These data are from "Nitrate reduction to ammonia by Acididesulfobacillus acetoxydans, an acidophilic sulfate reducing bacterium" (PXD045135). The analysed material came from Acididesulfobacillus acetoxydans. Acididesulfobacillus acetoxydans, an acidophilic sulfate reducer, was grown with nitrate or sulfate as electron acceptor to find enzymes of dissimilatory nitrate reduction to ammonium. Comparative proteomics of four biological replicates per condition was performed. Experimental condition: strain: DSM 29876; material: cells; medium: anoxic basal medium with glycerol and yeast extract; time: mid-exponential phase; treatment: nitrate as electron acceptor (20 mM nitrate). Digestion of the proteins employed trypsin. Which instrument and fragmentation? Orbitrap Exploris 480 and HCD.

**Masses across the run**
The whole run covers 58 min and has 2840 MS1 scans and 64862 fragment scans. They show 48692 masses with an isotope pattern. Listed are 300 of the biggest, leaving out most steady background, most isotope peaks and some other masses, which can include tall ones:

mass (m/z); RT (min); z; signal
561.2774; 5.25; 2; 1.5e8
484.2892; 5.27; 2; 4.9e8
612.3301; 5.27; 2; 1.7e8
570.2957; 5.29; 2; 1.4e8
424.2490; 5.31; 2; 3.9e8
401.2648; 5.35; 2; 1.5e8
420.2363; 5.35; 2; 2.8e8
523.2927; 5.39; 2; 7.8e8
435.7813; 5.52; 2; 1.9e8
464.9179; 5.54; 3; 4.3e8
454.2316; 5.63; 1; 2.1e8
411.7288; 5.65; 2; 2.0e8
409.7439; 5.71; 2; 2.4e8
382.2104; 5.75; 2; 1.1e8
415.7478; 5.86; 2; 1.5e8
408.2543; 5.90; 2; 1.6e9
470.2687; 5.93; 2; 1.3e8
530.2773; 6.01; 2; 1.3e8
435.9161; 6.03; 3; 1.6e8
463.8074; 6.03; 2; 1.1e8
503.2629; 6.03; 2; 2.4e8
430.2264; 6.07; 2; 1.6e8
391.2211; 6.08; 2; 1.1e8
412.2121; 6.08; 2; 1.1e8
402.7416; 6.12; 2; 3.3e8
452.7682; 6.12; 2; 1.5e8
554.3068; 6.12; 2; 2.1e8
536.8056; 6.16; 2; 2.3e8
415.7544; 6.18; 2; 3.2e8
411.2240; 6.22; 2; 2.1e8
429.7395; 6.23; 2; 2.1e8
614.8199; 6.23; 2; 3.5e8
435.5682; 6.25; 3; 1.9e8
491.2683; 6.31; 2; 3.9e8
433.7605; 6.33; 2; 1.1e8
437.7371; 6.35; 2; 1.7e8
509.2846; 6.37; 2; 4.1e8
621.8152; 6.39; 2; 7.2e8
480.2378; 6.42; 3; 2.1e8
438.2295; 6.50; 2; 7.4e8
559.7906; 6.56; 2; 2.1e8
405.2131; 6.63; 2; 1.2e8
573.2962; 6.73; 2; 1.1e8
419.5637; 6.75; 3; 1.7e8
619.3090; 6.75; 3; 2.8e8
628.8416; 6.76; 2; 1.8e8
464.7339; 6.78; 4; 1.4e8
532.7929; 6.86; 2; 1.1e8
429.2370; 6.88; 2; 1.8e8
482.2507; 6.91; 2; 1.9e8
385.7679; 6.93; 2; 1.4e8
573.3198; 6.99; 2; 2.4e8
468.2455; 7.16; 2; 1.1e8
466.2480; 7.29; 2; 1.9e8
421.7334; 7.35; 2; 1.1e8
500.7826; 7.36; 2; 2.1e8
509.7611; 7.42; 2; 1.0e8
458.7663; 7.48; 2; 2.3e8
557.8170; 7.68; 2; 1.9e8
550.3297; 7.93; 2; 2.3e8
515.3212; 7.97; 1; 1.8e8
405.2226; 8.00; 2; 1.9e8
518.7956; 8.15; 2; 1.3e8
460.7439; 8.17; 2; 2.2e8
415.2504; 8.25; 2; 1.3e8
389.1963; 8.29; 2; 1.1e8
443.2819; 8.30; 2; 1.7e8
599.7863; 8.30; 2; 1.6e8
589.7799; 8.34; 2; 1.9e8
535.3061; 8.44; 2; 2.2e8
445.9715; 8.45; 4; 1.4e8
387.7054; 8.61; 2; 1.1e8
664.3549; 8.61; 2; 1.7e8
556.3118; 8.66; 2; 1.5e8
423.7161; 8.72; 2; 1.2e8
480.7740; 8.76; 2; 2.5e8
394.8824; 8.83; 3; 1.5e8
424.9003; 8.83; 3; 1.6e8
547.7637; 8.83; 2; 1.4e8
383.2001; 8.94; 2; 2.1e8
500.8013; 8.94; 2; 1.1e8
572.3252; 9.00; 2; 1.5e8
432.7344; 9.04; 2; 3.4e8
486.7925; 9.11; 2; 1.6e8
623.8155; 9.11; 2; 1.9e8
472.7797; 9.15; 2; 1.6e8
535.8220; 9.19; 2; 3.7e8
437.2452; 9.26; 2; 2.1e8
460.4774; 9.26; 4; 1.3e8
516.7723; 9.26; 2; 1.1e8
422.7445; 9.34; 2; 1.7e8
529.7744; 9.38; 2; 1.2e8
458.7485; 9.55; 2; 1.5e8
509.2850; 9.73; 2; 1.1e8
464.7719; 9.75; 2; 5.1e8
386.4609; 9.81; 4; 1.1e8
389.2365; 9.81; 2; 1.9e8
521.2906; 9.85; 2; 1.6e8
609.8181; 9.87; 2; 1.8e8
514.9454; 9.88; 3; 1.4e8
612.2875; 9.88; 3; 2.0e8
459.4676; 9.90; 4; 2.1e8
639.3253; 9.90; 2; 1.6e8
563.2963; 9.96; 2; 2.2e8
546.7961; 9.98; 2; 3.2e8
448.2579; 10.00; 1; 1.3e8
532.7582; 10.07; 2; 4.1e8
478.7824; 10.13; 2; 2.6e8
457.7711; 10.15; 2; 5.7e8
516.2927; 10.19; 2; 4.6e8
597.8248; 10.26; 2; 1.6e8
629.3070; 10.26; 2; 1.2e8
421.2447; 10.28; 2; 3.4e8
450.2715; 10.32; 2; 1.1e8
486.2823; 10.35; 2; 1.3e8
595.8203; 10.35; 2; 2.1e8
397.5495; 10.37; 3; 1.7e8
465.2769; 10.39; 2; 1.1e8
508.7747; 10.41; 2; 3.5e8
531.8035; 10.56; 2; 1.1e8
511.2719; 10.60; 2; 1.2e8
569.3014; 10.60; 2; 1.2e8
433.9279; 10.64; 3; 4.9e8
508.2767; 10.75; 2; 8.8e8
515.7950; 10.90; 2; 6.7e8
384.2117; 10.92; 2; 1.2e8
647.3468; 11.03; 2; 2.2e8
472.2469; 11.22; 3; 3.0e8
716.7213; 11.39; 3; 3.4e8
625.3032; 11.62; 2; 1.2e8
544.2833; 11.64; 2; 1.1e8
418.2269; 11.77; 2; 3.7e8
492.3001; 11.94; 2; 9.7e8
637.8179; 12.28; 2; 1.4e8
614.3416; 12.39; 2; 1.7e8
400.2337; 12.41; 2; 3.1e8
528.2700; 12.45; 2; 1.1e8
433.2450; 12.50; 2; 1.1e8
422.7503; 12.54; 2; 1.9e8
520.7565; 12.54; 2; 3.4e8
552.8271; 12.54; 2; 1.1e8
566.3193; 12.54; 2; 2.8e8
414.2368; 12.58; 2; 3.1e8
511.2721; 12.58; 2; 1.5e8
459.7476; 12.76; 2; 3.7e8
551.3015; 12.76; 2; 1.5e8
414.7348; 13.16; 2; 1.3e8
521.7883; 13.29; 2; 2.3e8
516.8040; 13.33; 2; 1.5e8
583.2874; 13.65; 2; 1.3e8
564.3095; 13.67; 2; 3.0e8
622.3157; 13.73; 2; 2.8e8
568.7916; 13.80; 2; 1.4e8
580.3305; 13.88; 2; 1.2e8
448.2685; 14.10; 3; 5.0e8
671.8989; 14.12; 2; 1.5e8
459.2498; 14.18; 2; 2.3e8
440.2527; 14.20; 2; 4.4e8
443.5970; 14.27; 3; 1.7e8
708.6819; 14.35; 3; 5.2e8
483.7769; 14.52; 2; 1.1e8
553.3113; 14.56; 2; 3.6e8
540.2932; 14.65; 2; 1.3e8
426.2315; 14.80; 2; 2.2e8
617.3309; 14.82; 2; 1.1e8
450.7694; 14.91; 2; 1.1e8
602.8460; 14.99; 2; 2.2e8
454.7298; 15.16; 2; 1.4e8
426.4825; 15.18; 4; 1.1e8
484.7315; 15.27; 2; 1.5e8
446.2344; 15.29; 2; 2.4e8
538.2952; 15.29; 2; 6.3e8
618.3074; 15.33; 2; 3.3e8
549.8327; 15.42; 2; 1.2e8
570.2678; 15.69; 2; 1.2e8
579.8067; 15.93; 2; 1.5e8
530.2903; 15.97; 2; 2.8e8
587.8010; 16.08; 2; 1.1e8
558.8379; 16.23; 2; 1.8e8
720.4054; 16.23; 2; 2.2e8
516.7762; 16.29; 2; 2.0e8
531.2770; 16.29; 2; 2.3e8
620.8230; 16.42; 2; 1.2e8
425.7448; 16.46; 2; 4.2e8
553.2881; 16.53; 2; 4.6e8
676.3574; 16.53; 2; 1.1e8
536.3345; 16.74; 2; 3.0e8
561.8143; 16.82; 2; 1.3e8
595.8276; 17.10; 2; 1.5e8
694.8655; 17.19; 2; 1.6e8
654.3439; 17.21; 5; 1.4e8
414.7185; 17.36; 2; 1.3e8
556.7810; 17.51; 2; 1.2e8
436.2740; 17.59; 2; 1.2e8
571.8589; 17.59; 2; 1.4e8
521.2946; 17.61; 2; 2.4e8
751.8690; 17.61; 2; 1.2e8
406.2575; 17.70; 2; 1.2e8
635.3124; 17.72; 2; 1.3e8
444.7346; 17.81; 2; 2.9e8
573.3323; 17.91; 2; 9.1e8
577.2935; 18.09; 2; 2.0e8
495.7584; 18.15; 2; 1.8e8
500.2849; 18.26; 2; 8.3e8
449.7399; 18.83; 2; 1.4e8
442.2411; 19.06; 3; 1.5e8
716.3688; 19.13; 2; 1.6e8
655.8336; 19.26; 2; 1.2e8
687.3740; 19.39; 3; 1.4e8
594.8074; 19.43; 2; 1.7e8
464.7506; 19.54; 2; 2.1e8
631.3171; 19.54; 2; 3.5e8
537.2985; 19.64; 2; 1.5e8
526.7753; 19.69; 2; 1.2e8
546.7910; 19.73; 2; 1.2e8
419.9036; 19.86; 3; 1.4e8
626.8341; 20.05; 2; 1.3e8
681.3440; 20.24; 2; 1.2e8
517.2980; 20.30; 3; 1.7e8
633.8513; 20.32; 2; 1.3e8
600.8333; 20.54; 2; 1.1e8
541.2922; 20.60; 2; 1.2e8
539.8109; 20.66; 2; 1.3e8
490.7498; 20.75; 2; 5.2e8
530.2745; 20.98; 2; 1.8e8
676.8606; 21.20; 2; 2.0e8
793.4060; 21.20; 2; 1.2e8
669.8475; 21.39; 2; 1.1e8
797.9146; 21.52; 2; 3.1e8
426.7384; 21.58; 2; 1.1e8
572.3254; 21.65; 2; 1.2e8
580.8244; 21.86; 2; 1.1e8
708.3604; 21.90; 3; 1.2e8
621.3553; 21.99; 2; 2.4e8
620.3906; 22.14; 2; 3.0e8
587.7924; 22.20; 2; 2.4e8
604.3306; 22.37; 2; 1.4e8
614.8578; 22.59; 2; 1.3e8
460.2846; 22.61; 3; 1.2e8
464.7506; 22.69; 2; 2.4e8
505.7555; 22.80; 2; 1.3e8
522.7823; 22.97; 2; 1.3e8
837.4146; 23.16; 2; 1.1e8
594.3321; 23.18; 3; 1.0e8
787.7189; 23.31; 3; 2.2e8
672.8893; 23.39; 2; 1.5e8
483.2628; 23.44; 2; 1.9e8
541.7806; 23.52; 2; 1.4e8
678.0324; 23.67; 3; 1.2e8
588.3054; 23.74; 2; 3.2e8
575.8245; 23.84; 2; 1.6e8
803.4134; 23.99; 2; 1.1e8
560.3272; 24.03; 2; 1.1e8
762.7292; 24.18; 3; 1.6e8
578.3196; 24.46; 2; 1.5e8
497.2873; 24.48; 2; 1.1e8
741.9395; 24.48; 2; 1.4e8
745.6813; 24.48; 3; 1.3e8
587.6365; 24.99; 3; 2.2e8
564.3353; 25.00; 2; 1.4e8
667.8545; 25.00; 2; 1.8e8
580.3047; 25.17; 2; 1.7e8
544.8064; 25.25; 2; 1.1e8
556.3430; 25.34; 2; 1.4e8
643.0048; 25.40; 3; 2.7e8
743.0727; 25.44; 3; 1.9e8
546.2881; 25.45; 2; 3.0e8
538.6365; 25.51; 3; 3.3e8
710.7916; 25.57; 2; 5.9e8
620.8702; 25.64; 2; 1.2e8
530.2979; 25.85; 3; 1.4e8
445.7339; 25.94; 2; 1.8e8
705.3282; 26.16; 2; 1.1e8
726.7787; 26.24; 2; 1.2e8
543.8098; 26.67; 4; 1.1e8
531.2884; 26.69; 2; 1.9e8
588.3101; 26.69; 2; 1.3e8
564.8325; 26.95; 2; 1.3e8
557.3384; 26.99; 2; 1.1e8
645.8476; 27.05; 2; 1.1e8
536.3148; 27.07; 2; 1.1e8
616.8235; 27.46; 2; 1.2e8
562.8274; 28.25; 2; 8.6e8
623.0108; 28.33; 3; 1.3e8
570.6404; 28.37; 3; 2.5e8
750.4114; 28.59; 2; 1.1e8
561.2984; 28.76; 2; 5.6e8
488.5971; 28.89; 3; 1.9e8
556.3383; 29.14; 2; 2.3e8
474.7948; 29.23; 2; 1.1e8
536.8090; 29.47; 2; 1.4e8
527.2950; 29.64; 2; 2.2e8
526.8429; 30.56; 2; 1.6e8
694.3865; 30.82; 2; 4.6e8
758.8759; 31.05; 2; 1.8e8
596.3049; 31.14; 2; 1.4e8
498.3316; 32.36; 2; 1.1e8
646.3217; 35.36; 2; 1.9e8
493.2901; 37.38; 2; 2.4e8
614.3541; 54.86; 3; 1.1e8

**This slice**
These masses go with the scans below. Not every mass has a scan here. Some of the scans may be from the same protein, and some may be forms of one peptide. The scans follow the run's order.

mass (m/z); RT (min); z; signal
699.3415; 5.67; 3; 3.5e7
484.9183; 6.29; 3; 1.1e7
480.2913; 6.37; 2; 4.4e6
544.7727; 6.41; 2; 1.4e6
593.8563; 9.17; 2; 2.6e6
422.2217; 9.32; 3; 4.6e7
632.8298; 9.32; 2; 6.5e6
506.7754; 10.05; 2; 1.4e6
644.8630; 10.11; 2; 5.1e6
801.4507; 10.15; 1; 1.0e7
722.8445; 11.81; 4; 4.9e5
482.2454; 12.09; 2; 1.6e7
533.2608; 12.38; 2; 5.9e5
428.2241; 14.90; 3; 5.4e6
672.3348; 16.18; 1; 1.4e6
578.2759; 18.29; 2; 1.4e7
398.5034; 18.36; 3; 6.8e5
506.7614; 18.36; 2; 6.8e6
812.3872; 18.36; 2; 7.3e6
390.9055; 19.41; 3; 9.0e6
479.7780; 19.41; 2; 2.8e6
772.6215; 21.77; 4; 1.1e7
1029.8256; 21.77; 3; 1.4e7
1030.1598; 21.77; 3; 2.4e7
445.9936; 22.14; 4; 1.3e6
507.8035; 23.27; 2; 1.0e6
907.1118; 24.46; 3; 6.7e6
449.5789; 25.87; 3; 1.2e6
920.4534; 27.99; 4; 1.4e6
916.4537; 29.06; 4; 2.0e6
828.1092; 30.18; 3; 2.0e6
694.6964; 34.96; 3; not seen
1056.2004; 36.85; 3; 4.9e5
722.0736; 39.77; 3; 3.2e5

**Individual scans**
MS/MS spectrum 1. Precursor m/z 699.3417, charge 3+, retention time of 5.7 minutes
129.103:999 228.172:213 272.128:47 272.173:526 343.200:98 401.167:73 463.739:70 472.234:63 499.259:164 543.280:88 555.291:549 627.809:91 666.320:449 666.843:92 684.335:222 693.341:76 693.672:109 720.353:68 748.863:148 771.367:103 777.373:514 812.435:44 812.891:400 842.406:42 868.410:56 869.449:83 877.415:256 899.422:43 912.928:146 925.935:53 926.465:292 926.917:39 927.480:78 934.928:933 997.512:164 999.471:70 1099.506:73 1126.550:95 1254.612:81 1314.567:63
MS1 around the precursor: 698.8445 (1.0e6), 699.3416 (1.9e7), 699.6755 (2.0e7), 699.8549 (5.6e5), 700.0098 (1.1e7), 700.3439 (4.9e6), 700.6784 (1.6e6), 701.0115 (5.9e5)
Candidate: VKDEAGGGQGAEAGGKEPGEPR
Confidence in the match: confident
Source protein: Protein GrpE (grpE, A0A8S0VVF0)
Identified fragments: 228.172: b2; 272.128: internal AEA; 272.173: y2; 343.200: b3; 463.739: y9^2; 499.259: y10^2; 543.280: b5; 555.291: y5; 627.809: y13^2; 666.320: y6-H2O; 684.335: y6; 693.341: p-H2O^3; 693.672: p-NH3^3; 720.353: y15^2; 748.863: y16^2; 771.367: b17^2; 777.373: y17^2; 812.435: y7; 812.891: y18^2; 842.406: b9; 868.410: y19-H2O^2; 869.449: y8; 877.415: y19^2; 899.422: b10; 912.928: b20^2; 926.465: y9; 934.928: y20^2; 997.512: y10; 1099.506: b12; 1126.550: y11; 1254.612: y13

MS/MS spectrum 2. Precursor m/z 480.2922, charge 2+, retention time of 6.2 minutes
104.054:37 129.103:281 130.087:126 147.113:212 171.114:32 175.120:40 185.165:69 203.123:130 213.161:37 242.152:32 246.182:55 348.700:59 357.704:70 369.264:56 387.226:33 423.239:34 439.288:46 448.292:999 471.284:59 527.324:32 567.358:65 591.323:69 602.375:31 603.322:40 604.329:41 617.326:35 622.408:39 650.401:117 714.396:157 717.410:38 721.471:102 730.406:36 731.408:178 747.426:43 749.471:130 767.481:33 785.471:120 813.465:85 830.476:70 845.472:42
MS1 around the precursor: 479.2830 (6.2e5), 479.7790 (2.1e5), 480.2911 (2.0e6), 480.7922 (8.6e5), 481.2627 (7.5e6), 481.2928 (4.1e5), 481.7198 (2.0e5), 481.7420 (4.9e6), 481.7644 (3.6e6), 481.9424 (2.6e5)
Candidate: VLRPTM(ox)VK
Confidence in the match: confident
Source protein: Protein GrpE (grpE, A0A8S0VVF0)
Identified fragments: 104.054: immonium M; 129.103: y1-H2O; 130.087: y1-NH3; 147.113: y1; 185.165: a2; 213.161: b2; 246.182: y2; 348.700: b6-H2O^2; 357.704: b6^2; 369.264: b3; 448.292: p-CH4SO^2; 471.284: p-H2O^2; 527.324: y5-CH4SO; 567.358: b5; 591.323: y5; 650.401: b6-CH4SO; 714.396: b6; 747.426: y6; 749.471: b7-CH4SO; 785.471: a7; 813.465: b7

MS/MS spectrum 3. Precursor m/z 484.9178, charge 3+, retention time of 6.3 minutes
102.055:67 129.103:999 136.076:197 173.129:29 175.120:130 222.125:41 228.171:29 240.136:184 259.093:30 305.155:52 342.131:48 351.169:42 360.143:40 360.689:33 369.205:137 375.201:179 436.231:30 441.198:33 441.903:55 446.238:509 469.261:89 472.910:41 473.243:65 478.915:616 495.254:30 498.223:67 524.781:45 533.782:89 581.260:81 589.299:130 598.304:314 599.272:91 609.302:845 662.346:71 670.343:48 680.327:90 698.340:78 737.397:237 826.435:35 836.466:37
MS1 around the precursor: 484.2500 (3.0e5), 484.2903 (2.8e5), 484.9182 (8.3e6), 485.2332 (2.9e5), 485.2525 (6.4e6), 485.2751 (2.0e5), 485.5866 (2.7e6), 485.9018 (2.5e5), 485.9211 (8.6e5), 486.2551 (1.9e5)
Candidate: EKEETVKYAAER
Confidence in the match: confident
Source protein: Protein GrpE (grpE, A0A8S0VVF0)
Identified fragments: 102.055: a1; 136.076: immonium Y; 175.120: y1; 228.171: internal VK; 240.136: b2-H2O; 259.093: internal EE; 305.155: y5^2; 342.131: internal EET-H2O; 360.143: internal EET; 360.689: y6-NH3^2; 369.205: y6^2; 375.201: y3; 441.903: y11^3; 446.238: y4; 469.261: y8^2; 478.915: p-H2O^3; 495.254: b8-H2O^2; 498.223: b4-H2O; 524.781: y9-H2O^2; 533.782: y9^2; 589.299: y10-H2O^2; 598.304: y10^2; 599.272: b5-H2O; 609.302: y5; 662.346: y11^2; 698.340: b6-H2O; 737.397: y6; 826.435: b7-H2O; 836.466: y7

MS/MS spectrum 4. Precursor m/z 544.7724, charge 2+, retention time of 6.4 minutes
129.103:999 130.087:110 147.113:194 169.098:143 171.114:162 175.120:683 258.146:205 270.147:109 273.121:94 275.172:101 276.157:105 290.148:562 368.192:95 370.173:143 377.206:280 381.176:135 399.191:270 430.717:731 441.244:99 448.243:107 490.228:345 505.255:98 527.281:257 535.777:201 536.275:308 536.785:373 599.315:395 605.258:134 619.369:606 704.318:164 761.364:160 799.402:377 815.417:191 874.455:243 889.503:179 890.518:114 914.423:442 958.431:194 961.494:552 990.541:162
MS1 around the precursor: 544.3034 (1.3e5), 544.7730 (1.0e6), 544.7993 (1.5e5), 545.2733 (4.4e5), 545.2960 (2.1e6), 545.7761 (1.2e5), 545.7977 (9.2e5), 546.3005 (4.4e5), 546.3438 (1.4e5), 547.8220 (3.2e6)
Candidate: LDRVDAEDR
Confidence in the match: confident
Source protein: Protein GrpE (grpE, A0A8S0VVF0)
Identified fragments: 175.120: y1; 273.121: y2-NH3; 290.148: y2; 368.192: b3-NH3; 430.717: y7^2; 490.228: y4; 599.315: b5; 605.258: y5; 704.318: y6; 799.402: b7; 914.423: b8; 958.431: y8-NH3

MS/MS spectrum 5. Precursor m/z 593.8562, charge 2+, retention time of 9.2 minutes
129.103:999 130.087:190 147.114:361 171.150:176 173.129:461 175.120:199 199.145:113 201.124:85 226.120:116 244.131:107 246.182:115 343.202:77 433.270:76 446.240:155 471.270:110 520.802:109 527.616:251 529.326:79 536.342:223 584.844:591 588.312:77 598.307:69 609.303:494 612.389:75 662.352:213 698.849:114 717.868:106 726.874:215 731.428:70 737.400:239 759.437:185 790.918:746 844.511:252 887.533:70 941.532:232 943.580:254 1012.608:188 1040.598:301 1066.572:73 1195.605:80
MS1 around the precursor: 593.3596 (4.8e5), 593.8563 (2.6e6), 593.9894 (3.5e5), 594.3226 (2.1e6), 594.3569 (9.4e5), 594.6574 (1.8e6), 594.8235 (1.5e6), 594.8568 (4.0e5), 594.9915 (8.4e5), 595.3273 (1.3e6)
Against scan 2, the neutral mass is about 227.13 Da heavier. The peaks in common include scan 2's y1 and y2. Shifted by that mass, divided by the ion's charge: that scan's b6 to 941.532 (b8 here), b6^2 to 471.270 (b8^2 here), b7 to 1040.598 (b9 here).
Candidate: DKVLRPTMVK
Confidence in the match: confident
Source protein: Protein GrpE (grpE, A0A8S0VVF0)
Identified fragments: 129.103: y1-H2O; 130.087: y1-NH3; 147.114: y1; 226.120: b2-H2O; 244.131: b2; 246.182: y2; 343.202: b3; 471.270: b8^2; 520.802: b9^2; 536.342: y9^2; 612.389: b5; 731.428: y6; 844.511: y7; 941.532: b8; 943.580: y8; 1012.608: a9; 1040.598: b9
Likely co-fragmented peptide: TVKEKEETVKYAAER (3+), giving 175.120: y1; 201.124: b2; 446.240: y4; 609.303: y5; 737.400: y6; 1195.605: y10

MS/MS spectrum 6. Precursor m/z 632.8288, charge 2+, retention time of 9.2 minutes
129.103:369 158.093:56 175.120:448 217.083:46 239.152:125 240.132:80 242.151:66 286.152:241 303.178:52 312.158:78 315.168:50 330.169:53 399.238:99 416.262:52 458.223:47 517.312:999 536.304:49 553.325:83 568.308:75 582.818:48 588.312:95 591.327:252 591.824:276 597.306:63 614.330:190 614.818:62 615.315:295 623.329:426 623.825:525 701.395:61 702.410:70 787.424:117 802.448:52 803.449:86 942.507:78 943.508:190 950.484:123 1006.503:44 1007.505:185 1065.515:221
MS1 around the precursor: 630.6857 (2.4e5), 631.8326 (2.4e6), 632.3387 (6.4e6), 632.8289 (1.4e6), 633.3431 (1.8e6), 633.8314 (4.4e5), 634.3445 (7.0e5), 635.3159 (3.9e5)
Candidate: AKDYYAHLQR
Confidence in the match: confident
Source protein: Protein GrpE (grpE, A0A8S0VVF0)
Identified fragments: 158.093: y1-NH3; 175.120: y1; 286.152: y2-NH3; 303.178: y2; 315.168: b3; 399.238: y3-NH3; 416.262: y3; 536.304: y4-NH3; 553.325: y4; 588.312: y9-H2O^2; 597.306: y9^2; 623.825: p-H2O^2; 787.424: y6; 950.484: y7; 1065.515: y8

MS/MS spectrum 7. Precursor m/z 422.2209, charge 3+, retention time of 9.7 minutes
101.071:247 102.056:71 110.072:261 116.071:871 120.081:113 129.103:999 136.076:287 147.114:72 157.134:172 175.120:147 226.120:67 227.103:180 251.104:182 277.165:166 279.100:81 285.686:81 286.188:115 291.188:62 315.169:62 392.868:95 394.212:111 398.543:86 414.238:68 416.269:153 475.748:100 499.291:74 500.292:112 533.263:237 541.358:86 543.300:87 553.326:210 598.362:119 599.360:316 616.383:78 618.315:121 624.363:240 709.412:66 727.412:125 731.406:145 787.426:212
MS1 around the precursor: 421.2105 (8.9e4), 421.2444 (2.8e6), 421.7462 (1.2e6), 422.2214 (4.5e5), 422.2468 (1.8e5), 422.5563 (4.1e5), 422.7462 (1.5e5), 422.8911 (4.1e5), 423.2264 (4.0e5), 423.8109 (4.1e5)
Same neutral mass as scan 6, at another charge and at about the same time. The peaks in common include scan 6's b3, y1, y3, y4 and y6.
Candidate: AKDYYAHLQR
Confidence in the match: confident
Source protein: Protein GrpE (grpE, A0A8S0VVF0)
Identified fragments: 101.071: immonium Q; 110.072: immonium H; 136.076: immonium Y; 175.120: y1; 277.165: y4^2; 315.169: b3; 394.212: y6^2; 398.543: y9^3; 416.269: y3; 475.748: y7^2; 533.263: y8^2; 553.326: y4; 624.363: y5; 787.426: y6

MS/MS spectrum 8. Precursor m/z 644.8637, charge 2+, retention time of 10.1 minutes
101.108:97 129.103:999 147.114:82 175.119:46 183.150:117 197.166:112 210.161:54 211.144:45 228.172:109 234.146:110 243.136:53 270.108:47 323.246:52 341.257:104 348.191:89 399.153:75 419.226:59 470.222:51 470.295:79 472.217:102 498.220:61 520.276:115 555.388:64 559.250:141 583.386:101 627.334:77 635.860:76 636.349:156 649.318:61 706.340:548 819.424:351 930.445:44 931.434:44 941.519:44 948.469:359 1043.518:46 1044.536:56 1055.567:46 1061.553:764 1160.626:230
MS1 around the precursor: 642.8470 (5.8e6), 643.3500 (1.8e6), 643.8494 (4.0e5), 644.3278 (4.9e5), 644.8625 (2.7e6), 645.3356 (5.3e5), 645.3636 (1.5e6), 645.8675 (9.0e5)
Candidate: KVLEIGETANSK
Confidence in the match: confident
Source protein: 4Fe-4S ferredoxin-type iron-sulfur binding domain profile (DEACI_0620, A0A8S0WLE8)
Identified fragments: 101.108: a1; 129.103: y1-H2O; 147.114: y1; 210.161: b2-H2O; 211.144: b2-NH3; 228.172: b2; 234.146: y2; 243.136: internal LE; 323.246: b3-H2O; 341.257: b3; 348.191: y3; 419.226: y4; 470.295: b4; 520.276: y5; 555.388: a5; 583.386: b5; 635.860: p-H2O^2; 636.349: p-NH3^2; 649.318: y6; 706.340: y7; 819.424: y8; 931.434: y9-NH3; 948.469: y9; 1044.536: y10-NH3; 1055.567: b10; 1061.553: y10; 1160.626: y11

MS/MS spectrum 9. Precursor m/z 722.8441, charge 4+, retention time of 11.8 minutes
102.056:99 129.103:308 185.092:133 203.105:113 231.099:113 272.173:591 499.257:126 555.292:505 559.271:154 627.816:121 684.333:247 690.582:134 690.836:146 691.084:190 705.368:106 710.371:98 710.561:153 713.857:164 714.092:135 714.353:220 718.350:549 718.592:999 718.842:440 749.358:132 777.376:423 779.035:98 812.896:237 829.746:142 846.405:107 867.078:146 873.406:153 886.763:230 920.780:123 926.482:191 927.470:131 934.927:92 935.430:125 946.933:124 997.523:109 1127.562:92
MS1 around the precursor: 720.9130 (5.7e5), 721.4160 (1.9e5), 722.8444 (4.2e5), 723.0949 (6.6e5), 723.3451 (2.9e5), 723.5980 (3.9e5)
Compared with scan 1, this peptide measures about 792.34 Da heavier. Shared peaks include scan 1's y6, y9, y10, y10^2, y13^2, y17^2, y18^2 and y20^2.
Candidate: ETGDFSRVKDEAGGGQGAEAGGKEPGEPR
Confidence in the match: probable
Source protein: Protein GrpE (grpE, A0A8S0VVF0)
Identified fragments: 102.056: a1; 203.105: a2; 231.099: b2; 272.173: y2; 499.257: y10^2; 555.292: y5; 559.271: b10-H2O^2; 627.816: y13^2; 684.333: y6; 690.582: y28^4; 690.836: y28^4 13C; 691.084: y28^4 13C2; 718.350: p-H2O^4; 718.592: p-NH3^4; 718.842: p-NH3^4 13C; 777.376: y17^2; 812.896: y18^2; 873.406: b18-NH3^2; 886.763: y27^3; 926.482: y9; 934.927: y20^2; 935.430: y20^2 13C; 997.523: y10

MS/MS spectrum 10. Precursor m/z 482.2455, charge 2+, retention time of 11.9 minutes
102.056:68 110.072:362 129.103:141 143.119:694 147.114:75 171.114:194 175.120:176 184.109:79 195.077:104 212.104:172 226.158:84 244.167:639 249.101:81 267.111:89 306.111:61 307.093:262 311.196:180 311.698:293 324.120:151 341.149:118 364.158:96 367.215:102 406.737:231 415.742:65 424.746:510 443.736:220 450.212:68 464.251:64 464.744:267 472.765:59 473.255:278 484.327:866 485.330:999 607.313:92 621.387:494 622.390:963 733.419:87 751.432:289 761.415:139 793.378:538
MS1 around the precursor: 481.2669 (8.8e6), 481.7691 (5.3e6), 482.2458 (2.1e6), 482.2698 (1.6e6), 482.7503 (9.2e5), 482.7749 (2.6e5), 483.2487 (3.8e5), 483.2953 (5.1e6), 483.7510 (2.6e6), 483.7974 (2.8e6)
Candidate: AVGETFDPK
Confidence in the match: confident
Source protein: Protein GrpE (grpE, A0A8S0VVF0)
Identified fragments: 102.056: immonium E; 129.103: y1-H2O; 143.119: a2; 147.114: y1; 171.114: b2; 226.158: y2-H2O; 244.167: y2; 607.313: y5; 793.378: y7

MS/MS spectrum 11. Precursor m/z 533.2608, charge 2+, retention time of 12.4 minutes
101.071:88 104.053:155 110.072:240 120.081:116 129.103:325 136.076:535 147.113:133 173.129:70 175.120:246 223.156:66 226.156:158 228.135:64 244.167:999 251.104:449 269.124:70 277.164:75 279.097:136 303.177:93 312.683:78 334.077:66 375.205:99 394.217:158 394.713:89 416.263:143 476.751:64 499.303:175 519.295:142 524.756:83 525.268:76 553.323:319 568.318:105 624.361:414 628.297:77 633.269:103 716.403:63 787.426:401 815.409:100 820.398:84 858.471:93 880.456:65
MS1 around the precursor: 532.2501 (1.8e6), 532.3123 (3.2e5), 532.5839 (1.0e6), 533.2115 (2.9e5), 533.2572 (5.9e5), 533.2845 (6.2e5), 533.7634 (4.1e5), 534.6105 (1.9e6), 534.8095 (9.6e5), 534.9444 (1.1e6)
Compared with scan 7, the neutral mass is about 199.13 Da lighter. Recurring here: that scan's y1, y3, y4, y4^2, y5, y6 and y6^2.
Candidate: DYYAHLQR
Confidence in the match: confident
Source protein: Protein GrpE (grpE, A0A8S0VVF0)
Identified fragments: 101.071: immonium Q; 110.072: immonium H; 136.076: immonium Y; 175.120: y1; 251.104: a2; 277.164: y4^2; 279.097: b2; 303.177: y2; 312.683: y5^2; 394.217: y6^2; 416.263: y3; 524.756: p-NH3^2; 553.323: y4; 624.361: y5; 787.426: y6

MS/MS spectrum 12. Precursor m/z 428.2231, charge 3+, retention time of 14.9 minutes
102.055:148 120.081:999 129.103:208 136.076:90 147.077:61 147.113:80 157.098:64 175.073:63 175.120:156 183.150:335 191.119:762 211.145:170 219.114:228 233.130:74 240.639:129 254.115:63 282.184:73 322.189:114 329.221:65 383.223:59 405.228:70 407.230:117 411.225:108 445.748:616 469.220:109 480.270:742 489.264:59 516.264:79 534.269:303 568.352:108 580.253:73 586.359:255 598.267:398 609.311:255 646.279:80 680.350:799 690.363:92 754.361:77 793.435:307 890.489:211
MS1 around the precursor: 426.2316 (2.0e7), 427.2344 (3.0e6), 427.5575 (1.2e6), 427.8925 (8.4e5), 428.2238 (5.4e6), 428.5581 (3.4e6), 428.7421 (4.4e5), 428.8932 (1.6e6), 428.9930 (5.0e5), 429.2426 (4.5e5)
Candidate: AFSSPLAEPHAR
Confidence in the match: confident
Source protein: Protein-glutamate methylesterase/protein-glutamine glutaminase (cheB, A0A8S0X171)
Identified fragments: 102.055: immonium E; 120.081: immonium F; 147.077: internal SS-CO; 175.073: internal SS; 175.120: y1; 183.150: internal PL-CO; 191.119: a2; 211.145: internal PL; 219.114: b2; 240.639: y4^2; 282.184: internal PLA; 411.225: internal PLAE; 445.748: y8^2; 480.270: y4; 489.264: y9^2; 609.311: y5; 680.350: y6; 793.435: y7; 890.489: y8
Likely co-fragmented peptide: KTVVTGVEM(ox)FR (3+), giving 322.189: y2; 329.221: b3; 586.359: b6; 598.267: y4; 754.361: y6

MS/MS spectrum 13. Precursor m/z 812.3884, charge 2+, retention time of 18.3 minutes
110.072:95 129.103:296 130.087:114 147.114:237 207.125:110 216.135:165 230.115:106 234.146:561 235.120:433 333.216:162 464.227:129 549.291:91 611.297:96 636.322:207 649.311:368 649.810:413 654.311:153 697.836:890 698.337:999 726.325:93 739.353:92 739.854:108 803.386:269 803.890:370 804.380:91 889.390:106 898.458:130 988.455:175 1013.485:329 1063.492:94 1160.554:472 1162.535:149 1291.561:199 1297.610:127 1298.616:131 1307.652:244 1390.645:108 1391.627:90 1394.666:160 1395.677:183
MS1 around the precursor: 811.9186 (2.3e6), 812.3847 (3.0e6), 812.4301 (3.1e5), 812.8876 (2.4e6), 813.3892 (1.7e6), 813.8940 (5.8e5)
Candidate: GATPHFDYVSSEVSK
Confidence in the match: confident
Source protein: 6,7-dimethyl-8-ribityllumazine synthase (ribH, A0A8S0WZ77)
Identified fragments: 110.072: immonium H; 129.103: y1-H2O; 130.087: y1-NH3; 147.114: y1; 207.125: internal PH-CO; 216.135: y2-H2O; 230.115: b3; 234.146: y2; 235.120: internal PH; 333.216: y3; 464.227: b5; 549.291: y5; 611.297: b6; 636.322: y6; 649.311: y11^2; 649.810: y11^2 13C; 697.836: y12^2; 698.337: y12^2 13C; 726.325: b7; 739.353: y13-H2O^2; 739.854: y13-NH3^2; 803.386: p-H2O^2; 803.890: p-H2O^2 13C; 889.390: b8; 898.458: y8; 988.455: b9; 1013.485: y9; 1160.554: y10; 1291.561: b12; 1297.610: y11; 1298.616: y11 13C; 1390.645: b13; 1394.666: y12; 1395.677: y12 13C

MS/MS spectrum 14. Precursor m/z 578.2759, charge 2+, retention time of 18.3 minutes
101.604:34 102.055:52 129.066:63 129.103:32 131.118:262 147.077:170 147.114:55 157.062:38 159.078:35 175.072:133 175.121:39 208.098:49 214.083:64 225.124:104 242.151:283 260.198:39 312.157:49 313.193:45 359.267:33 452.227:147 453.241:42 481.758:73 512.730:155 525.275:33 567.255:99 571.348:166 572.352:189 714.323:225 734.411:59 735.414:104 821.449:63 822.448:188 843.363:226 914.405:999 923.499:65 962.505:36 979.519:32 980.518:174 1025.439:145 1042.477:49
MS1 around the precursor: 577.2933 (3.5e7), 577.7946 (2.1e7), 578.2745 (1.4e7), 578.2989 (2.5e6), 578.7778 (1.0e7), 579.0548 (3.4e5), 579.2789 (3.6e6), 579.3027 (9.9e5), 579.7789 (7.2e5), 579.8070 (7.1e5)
Candidate: LQAEFDNYR
Confidence in the match: confident
Source protein: Protein GrpE (grpE, A0A8S0VVF0)
Identified fragments: 102.055: immonium E; 175.121: y1; 225.124: b2-NH3; 242.151: b2; 313.193: b3; 452.227: y3; 512.730: y8-H2O^2; 567.255: y4; 714.323: y5; 843.363: y6; 914.405: y7; 1025.439: y8-NH3
Likely co-fragmented peptide: SSGTSYPDVLK (2+), giving 147.114: y1; 175.072: b2; 260.198: y2; 359.267: y3; 571.348: y5; 734.411: y6; 821.449: y7; 979.519: y9

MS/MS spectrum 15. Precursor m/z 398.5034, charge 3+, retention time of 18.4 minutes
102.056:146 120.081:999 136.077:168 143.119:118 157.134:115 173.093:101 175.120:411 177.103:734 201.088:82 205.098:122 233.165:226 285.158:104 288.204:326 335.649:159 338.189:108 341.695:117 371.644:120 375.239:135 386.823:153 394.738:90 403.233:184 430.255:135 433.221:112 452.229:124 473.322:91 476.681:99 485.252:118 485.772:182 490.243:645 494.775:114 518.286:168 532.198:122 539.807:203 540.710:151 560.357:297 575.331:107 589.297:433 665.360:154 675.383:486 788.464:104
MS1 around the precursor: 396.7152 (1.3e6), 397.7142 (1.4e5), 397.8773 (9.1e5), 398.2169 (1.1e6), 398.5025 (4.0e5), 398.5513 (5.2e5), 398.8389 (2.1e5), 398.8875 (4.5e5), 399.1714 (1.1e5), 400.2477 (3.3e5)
Candidate: LQAEFDNYR + a calcium ion in place of two protons (+37.947 Da) (site open)
Confidence in the match: probable
Source protein: Protein GrpE (grpE, A0A8S0VVF0)
Identified fragments: 102.056: immonium E; 120.081: immonium F; 136.077: immonium Y; 175.120: y1; 338.189: y2; 452.229: y3; 476.681: y7^2; 532.198: y8-NH3^2; 540.710: y8^2; 589.297: b5

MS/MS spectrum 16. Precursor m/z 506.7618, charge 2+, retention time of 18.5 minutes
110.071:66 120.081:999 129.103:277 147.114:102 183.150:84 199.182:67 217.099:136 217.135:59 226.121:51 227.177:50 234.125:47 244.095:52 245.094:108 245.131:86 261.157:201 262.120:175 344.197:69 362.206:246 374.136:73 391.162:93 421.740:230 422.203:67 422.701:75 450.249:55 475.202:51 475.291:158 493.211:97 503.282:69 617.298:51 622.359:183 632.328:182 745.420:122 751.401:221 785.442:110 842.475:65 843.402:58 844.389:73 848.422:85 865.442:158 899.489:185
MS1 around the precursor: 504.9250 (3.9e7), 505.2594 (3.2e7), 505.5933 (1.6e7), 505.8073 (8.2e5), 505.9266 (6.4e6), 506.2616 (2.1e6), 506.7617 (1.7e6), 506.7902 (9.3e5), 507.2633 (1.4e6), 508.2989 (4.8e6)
Candidate: FNEFITNK
Confidence in the match: confident
Source protein: 6,7-dimethyl-8-ribityllumazine synthase (ribH, A0A8S0WZ77)
Identified fragments: 120.081: immonium F; 129.103: y1-H2O; 147.114: y1; 234.125: a2; 244.095: internal NE; 245.094: b2-NH3; 261.157: y2; 262.120: b2; 344.197: y3-H2O; 362.206: y3; 374.136: b3-NH3; 391.162: b3; 475.291: y4; 622.359: y5; 751.401: y6; 848.422: y7-NH3; 865.442: y7

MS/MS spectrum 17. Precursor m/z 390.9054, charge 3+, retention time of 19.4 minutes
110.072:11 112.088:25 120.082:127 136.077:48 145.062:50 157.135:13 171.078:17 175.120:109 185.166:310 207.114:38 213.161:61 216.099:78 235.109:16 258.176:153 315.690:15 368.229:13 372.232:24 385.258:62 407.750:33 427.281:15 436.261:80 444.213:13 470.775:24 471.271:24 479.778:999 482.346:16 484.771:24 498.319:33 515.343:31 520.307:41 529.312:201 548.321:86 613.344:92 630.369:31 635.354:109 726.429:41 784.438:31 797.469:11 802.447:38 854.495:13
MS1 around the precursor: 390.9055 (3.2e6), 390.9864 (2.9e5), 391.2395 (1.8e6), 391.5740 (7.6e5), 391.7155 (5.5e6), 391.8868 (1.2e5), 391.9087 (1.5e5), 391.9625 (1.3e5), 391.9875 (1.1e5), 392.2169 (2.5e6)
Candidate: LVSGALDALRR
Confidence in the match: confident
Source protein: 6,7-dimethyl-8-ribityllumazine synthase (ribH, A0A8S0WZ77)
Identified fragments: 112.088: immonium R-NH3; 145.062: internal SG; 175.120: y1; 185.166: a2; 213.161: b2; 216.099: internal SGA; 258.176: y4^2; 315.690: y5^2; 372.232: y6^2; 407.750: y7^2; 427.281: y3-NH3; 436.261: y8^2; 470.775: y9-H2O^2; 479.778: y9^2; 498.319: y4-NH3; 515.343: y4; 520.307: y10-H2O^2; 529.312: y10^2; 613.344: y5-NH3; 630.369: y5; 726.429: y6-NH3; 797.469: y7-NH3; 854.495: y8-NH3

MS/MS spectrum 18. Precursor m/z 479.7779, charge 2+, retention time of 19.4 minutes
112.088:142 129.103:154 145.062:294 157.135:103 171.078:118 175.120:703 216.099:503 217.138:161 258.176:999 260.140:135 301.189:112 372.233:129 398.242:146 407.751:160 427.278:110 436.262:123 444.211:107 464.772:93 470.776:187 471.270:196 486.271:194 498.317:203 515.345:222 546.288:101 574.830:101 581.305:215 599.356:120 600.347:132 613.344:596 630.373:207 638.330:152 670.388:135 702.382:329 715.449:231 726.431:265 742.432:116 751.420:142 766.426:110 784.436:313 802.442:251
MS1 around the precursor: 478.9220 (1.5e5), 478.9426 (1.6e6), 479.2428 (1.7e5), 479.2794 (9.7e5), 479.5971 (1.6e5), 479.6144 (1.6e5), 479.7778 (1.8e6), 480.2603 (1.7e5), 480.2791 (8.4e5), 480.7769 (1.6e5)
Relative to scan 17, this peptide measures about 212.15 Da lighter. The two peak together, so the shorter may have broken off the longer in the ion source. Shared peaks include scan 17's y1, y4, y4^2, y5, y6^2, y7^2 and y8^2.
Candidate: SGALDALRR
Confidence in the match: confident
Source protein: 6,7-dimethyl-8-ribityllumazine synthase (ribH, A0A8S0WZ77)
Identified fragments: 112.088: immonium R-NH3; 145.062: b2; 175.120: y1; 216.099: b3; 258.176: y4^2; 372.233: y6^2; 407.751: y7^2; 427.278: y3-NH3; 436.262: y8^2; 444.211: b5; 470.776: p-H2O^2; 471.270: p-NH3^2; 498.317: y4-NH3; 515.345: y4; 613.344: y5-NH3; 630.373: y5; 726.431: y6-NH3; 766.426: b8-H2O; 784.436: b8

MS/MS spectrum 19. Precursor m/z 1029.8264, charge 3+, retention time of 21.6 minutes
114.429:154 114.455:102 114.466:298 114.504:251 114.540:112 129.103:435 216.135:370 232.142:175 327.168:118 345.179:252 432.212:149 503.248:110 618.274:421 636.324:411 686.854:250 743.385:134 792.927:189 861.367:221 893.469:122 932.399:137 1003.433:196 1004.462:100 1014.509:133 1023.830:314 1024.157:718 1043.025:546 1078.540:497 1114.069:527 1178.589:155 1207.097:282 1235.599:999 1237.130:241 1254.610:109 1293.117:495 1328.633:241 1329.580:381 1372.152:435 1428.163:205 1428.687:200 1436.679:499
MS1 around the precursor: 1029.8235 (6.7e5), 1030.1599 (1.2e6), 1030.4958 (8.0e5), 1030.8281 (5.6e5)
Candidate: SKESADGGEAAGGGEAEVLTPEEQLSRAEGR
Confidence in the match: confident
Source protein: Protein GrpE (grpE, A0A8S0VVF0)
Identified fragments: 216.135: b2; 232.142: y2; 327.168: b3-H2O; 345.179: b3; 432.212: b4; 503.248: b5; 618.274: b6; 636.324: y11^2; 686.854: y12^2; 743.385: y13^2; 792.927: y14^2; 861.367: b9; 932.399: b10; 1003.433: b11; 1014.509: y19^2; 1023.830: p-H2O^3; 1024.157: p-NH3^3; 1043.025: y20^2; 1078.540: y21^2; 1114.069: y22^2; 1178.589: y23^2; 1207.097: y24^2; 1235.599: y25^2; 1254.610: y11-NH3; 1293.117: y26^2; 1328.633: b27^2; 1372.152: y28^2; 1428.163: y29-NH3^2; 1428.687: b29^2; 1436.679: y29^2

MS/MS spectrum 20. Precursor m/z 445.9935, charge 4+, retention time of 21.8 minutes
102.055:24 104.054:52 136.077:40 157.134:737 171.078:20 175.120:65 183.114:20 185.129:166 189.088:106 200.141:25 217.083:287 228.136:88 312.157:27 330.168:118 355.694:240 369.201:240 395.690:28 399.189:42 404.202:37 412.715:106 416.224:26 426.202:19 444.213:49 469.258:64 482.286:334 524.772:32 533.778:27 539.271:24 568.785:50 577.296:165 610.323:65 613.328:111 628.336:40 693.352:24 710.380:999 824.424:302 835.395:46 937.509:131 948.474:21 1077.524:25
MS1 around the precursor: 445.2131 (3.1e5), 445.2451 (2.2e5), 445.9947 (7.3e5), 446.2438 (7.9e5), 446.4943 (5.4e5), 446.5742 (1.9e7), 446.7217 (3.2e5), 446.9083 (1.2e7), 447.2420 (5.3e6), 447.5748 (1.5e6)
Relative to scan 3, the neutral mass is about 328.21 Da heavier. The peaks in common include scan 3's y1, y6^2, y8^2 and y9^2. Shifted by that mass: scan 3's y5 to 937.509 (y8 here).
Candidate: TVKEKEETVKYAAER
Confidence in the match: probable
Source protein: Protein GrpE (grpE, A0A8S0VVF0)
Identified fragments: 102.055: immonium E; 136.077: immonium Y; 175.120: y1; 183.114: b2-H2O; 369.201: y6^2; 469.258: y8^2; 524.772: y9-H2O^2; 533.778: y9^2; 937.509: y8
Likely co-fragmented peptide: ALSELNPMLGHR (3+), giving 185.129: b2; 482.286: y4; 613.328: y5; 710.380: y6; 824.424: y7

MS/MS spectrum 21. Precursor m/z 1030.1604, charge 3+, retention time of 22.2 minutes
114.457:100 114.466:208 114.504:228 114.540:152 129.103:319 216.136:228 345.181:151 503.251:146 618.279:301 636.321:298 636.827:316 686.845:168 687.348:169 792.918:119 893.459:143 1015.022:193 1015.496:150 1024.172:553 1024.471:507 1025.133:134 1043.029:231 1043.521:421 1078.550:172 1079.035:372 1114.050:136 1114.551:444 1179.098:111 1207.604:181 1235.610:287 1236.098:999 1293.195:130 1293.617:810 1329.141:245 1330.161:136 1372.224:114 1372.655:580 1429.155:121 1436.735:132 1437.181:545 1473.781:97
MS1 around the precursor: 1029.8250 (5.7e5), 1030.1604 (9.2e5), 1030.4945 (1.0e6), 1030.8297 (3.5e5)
Against scan 19, this peptide measures about 1.00 Da heavier. The peaks in common include scan 19's b2, b3, b5 and b6. Shifted by that mass, divided by the ion's charge: that scan's y11^2 to 636.827, y12^2 to 687.348, y19^2 to 1015.022, y20^2 to 1043.521, y21^2 to 1079.035.
Candidate: SKESADGGEAAGGGEAEVLTPEEQ(deam)LSRAEGR
Confidence in the match: possible
Source protein: Protein GrpE (grpE, A0A8S0VVF0), if the peptide is right
Identified fragments: 216.136: b2; 345.181: b3; 503.251: b5; 618.279: b6; 636.827: y11^2; 687.348: y12^2; 893.459: y16^2; 1015.022: y19^2; 1024.172: p-H2O^3; 1024.471: p-NH3^3; 1043.521: y20^2; 1079.035: y21^2; 1114.551: y22^2; 1207.604: y24^2; 1236.098: y25^2; 1293.617: y26^2; 1329.141: y27^2; 1372.655: y28^2; 1429.155: b29^2; 1437.181: y29^2

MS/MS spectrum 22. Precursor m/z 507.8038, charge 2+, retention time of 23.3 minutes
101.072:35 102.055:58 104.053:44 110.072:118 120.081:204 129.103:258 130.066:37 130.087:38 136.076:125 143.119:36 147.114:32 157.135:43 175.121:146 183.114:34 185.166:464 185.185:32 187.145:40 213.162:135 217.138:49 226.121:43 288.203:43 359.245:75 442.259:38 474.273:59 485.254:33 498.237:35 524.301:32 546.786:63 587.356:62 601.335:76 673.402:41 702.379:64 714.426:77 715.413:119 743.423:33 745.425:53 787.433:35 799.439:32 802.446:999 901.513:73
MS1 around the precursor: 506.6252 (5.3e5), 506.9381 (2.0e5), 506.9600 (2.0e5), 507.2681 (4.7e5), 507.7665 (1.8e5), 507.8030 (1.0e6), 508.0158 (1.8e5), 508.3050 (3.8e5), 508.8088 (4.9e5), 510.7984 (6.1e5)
Compared with scan 17, the neutral mass is about 156.10 Da lighter. Recurring here: that scan's b2 and y1. Shifted by that mass: that scan's y4 to 359.245 (y3 here), y5 to 474.273 (y4 here).
Candidate: LVSGALDALR
Confidence in the match: confident
Source protein: 6,7-dimethyl-8-ribityllumazine synthase (ribH, A0A8S0WZ77)
Identified fragments: 175.121: y1; 185.166: a2; 213.162: b2; 288.203: y2; 359.245: y3; 442.259: y9-H2O^2; 474.273: y4; 587.356: y5; 715.413: y7; 802.446: y8; 901.513: y9

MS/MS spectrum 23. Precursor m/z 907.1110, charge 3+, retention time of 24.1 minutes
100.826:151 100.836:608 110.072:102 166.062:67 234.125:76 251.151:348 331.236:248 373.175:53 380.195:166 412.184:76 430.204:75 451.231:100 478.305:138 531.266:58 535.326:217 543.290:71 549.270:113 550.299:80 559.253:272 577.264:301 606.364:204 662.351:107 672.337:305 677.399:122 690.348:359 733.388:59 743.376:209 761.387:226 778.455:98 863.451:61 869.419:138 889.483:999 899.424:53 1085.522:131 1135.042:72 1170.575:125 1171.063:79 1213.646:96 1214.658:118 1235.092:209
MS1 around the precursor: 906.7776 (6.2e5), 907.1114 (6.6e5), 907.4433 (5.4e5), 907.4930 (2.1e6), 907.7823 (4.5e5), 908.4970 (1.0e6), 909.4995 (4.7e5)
Candidate: LHEAVMQ(deam)IDSEDHPGNTVVEELQK
Confidence in the match: unlikely
Source protein: Protein GrpE (grpE, A0A8S0VVF0), if the peptide is right
Identified fragments: 110.072: immonium H; 251.151: b2; 380.195: b3; 451.231: b4; 550.299: b5; 1085.522: y19^2; 1135.042: y20^2; 1170.575: y21^2; 1213.646: y11; 1214.658: y11 13C; 1235.092: y22^2

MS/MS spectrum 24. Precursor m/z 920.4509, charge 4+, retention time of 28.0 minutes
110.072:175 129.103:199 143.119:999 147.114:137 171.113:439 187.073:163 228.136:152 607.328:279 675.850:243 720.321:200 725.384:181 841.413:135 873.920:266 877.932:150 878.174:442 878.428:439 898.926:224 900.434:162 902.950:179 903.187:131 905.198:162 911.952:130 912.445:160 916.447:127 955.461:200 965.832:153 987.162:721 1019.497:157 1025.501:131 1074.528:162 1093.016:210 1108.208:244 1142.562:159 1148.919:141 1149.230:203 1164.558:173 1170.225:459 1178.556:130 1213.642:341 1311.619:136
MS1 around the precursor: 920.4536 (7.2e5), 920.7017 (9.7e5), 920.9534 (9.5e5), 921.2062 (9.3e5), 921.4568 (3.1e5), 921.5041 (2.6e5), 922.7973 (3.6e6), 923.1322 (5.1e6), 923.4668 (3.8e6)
Candidate: AVGETFDPKLHEAVM(ox)QIDSEDHPGNTVVEELQK
Confidence in the match: probable
Source protein: Protein GrpE (grpE, A0A8S0VVF0)
Identified fragments: 110.072: immonium H; 129.103: y1-H2O; 143.119: a2; 147.114: y1; 171.113: b2; 187.073: internal GE; 228.136: b3; 607.328: y11^2; 675.850: y12^2; 720.321: b7; 841.413: y15^2; 898.926: y16^2; 955.461: y17^2; 987.162: y26^3; 1019.497: y18^2; 1025.501: y27^3; 1074.528: y28^3; 1093.016: y19^2; 1108.208: y29^3; 1142.562: y20^2; 1170.225: y31^3; 1213.642: y11

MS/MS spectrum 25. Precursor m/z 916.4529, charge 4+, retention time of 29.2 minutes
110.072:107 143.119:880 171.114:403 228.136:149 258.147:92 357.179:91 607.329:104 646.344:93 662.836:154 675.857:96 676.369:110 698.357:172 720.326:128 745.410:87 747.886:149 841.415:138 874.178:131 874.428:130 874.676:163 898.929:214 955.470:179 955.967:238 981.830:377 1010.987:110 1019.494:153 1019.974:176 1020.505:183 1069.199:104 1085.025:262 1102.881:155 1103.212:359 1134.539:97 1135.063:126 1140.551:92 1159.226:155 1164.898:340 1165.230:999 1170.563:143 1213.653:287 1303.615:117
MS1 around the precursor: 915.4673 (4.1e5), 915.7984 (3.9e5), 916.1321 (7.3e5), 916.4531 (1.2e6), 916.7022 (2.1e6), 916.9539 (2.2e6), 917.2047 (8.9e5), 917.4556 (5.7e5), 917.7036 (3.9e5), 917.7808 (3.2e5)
Relative to scan 24, the neutral mass is about 15.99 Da lighter. Shared peaks include that scan's b7, y11, y11^2, y12^2, y15^2, y16^2, y17^2 and y18^2. Moved by the same mass, divided by the ion's charge: that scan's y19^2 to 1085.025, y26^3 to 981.830, y28^3 to 1069.199, y29^3 to 1102.881, y31^3 to 1164.898.
Candidate: AVGETFDPKLHEAVMQIDSEDHPGNTVVEELQK
Confidence in the match: confident
Source protein: Protein GrpE (grpE, A0A8S0VVF0)
Identified fragments: 110.072: immonium H; 143.119: a2; 171.114: b2; 228.136: b3; 258.147: y2-NH3; 357.179: b4; 607.329: y11^2; 646.344: y5; 662.836: b12^2; 675.857: y12^2; 698.357: b13^2; 720.326: b7; 745.410: y6; 747.886: b14^2; 841.415: y15^2; 898.929: y16^2; 955.470: y17^2; 955.967: y17^2 13C; 981.830: y26^3; 1010.987: y18-NH3^2; 1019.494: y18^2; 1069.199: y28^3; 1085.025: y19^2; 1102.881: y29^3; 1103.212: y29^3 13C; 1134.539: y20^2; 1164.898: y31^3; 1165.230: y31^3 13C; 1213.653: y11

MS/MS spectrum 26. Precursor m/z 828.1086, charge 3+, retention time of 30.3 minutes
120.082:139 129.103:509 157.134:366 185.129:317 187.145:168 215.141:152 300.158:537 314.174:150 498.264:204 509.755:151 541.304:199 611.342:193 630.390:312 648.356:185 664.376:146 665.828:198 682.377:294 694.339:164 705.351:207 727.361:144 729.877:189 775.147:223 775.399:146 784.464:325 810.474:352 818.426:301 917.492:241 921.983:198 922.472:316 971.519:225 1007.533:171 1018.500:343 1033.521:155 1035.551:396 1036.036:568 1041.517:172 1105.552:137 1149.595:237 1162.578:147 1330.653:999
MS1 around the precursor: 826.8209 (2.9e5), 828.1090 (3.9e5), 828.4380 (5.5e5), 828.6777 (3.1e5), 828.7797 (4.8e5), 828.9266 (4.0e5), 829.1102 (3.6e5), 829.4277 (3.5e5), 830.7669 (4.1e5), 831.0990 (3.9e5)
Candidate: ALDLGAVDVVAKPAGSPGTDLAAMSR
Confidence in the match: probable
Source protein: Protein-glutamate methylesterase/protein-glutamine glutaminase (cheB, A0A8S0X171)
Identified fragments: 157.134: a2; 185.129: b2; 300.158: b3; 314.174: internal VDV; 509.755: y10^2; 541.304: b6; 648.356: y6; 665.828: y14^2; 729.877: y15^2; 921.983: y19^2; 971.519: y20^2; 1018.500: y10; 1035.551: y22^2; 1105.552: y11; 1149.595: y24^2; 1162.578: y12; 1330.653: y14

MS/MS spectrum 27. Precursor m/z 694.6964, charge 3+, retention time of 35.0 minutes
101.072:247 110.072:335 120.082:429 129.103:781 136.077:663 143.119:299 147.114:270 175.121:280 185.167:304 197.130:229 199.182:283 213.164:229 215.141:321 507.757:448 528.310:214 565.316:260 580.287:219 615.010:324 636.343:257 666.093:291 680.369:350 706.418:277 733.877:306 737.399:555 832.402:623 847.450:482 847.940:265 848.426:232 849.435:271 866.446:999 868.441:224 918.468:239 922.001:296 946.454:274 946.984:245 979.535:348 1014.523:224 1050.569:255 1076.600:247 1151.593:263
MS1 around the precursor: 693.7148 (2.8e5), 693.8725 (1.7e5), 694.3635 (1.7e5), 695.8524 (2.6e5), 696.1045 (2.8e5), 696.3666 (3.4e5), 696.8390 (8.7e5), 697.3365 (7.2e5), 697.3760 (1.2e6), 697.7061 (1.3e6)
Candidate: AGNKGFDAAVTAIETANLYR
Confidence in the match: probable
Source protein: 6,7-dimethyl-8-ribityllumazine synthase (ribH, A0A8S0WZ77)
Identified fragments: 101.072: a2; 120.082: immonium F; 136.077: immonium Y; 175.121: y1; 507.757: b11-H2O^2; 565.316: y4; 737.399: y6; 832.402: b9; 847.940: y16-NH3^2; 848.426: y7-H2O; 866.446: y7; 979.535: y8; 1050.569: y9

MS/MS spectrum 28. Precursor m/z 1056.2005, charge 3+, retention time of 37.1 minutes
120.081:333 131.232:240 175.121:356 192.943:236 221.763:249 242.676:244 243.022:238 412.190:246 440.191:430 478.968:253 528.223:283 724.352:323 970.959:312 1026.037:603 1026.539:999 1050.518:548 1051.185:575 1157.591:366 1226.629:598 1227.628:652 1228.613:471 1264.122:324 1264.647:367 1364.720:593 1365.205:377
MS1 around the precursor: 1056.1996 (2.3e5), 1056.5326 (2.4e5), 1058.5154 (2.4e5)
Candidate: unknown

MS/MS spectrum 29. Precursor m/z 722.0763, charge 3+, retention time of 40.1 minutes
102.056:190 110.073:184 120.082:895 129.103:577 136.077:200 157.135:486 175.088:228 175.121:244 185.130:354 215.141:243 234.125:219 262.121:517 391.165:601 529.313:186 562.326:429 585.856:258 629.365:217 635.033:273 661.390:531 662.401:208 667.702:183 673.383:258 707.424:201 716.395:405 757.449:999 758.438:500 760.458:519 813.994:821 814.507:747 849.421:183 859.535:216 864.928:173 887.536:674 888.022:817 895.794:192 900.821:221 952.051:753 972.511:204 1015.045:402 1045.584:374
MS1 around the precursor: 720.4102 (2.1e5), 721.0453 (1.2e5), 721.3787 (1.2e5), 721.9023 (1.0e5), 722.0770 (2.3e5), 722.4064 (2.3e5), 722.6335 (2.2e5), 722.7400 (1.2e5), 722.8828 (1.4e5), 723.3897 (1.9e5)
Candidate: FNEFITNKLVSGALDALRR
Confidence in the match: probable
Source protein: 6,7-dimethyl-8-ribityllumazine synthase (ribH, A0A8S0WZ77)
Identified fragments: 102.056: immonium E; 120.082: immonium F; 157.135: internal AL-CO; 175.121: y1; 185.130: internal AL; 215.141: internal IT; 234.125: a2; 262.121: b2; 391.165: b3; 529.313: y10^2; 585.856: y11^2; 635.033: y17^3; 716.395: p-NH3^3; 757.449: y14^2; 813.994: y15^2; 887.536: y16^2; 952.051: y17^2

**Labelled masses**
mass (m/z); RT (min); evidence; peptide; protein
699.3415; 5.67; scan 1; VKDEAGGGQGAEAGGKEPGEPR; grpE
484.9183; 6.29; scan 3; EKEETVKYAAER; grpE
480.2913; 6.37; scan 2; VLRPTM(ox)VK; grpE
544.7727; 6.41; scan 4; LDRVDAEDR; grpE
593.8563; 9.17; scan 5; DKVLRPTMVK; grpE
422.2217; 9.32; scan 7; AKDYYAHLQR; grpE
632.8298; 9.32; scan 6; AKDYYAHLQR; grpE
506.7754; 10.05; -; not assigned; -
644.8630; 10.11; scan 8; KVLEIGETANSK; 4Fe-4S ferredoxin-type iron-sulfur binding domain profile (A0A8S0WLE8)
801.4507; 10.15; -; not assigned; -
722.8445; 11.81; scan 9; ETGDFSRVKDEAGGGQGAEAGGKEPGEPR; grpE
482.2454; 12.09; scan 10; AVGETFDPK; grpE
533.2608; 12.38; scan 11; DYYAHLQR; grpE
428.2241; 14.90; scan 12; AFSSPLAEPHAR; cheB
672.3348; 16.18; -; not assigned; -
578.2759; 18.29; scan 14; LQAEFDNYR; grpE
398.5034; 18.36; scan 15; LQAEFDNYR with a calcium ion in place of two protons (+37.947 Da) (unlocalised); grpE
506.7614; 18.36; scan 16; FNEFITNK; ribH
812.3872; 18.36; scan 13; GATPHFDYVSSEVSK; ribH
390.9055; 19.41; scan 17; LVSGALDALRR; ribH
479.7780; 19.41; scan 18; SGALDALRR; ribH
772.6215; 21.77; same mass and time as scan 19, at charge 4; SKESADGGEAAGGGEAEVLTPEEQLSRAEGR; grpE
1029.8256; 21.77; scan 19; SKESADGGEAAGGGEAEVLTPEEQLSRAEGR; grpE
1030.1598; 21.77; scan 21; SKESADGGEAAGGGEAEVLTPEEQ(deam)LSRAEGR (uncertain); grpE, if the peptide is right
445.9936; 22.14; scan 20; TVKEKEETVKYAAER; grpE
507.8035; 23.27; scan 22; LVSGALDALR; ribH
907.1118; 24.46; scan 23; LHEAVMQ(deam)IDSEDHPGNTVVEELQK (only a guess); grpE, if the peptide is right
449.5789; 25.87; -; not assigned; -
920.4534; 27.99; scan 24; AVGETFDPKLHEAVM(ox)QIDSEDHPGNTVVEELQK; grpE
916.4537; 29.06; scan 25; AVGETFDPKLHEAVMQIDSEDHPGNTVVEELQK; grpE
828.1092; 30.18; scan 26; ALDLGAVDVVAKPAGSPGTDLAAMSR; cheB
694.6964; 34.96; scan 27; AGNKGFDAAVTAIETANLYR; ribH
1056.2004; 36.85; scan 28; not assigned; -
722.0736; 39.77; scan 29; FNEFITNKLVSGALDALRR; ribH

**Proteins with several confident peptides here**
- Scans 1, 2, 3, 4, 5, 6, 7, 9, 10, 11, 14, 15, 19, 20, 24 and 25: 13 peptides of Protein GrpE (grpE, A0A8S0VVF0). These scans cover residues 20-28, 32-60, 91-140, 143-157, 210-242 and 248-257 of its 260 residues. Scans 21 and 23 may belong here too.
- Scans 12 and 26: 2 peptides of Protein-glutamate methylesterase/protein-glutamine glutaminase (cheB, A0A8S0X171). These scans cover residues 100-125 and 179-190 of its 396 residues.
- Scans 13, 16, 17, 18, 22, 27 and 29: 7 peptides of 6,7-dimethyl-8-ribityllumazine synthase (ribH, A0A8S0WZ77). These scans cover residues 22-40, 84-98 and 132-151 of its 158 residues.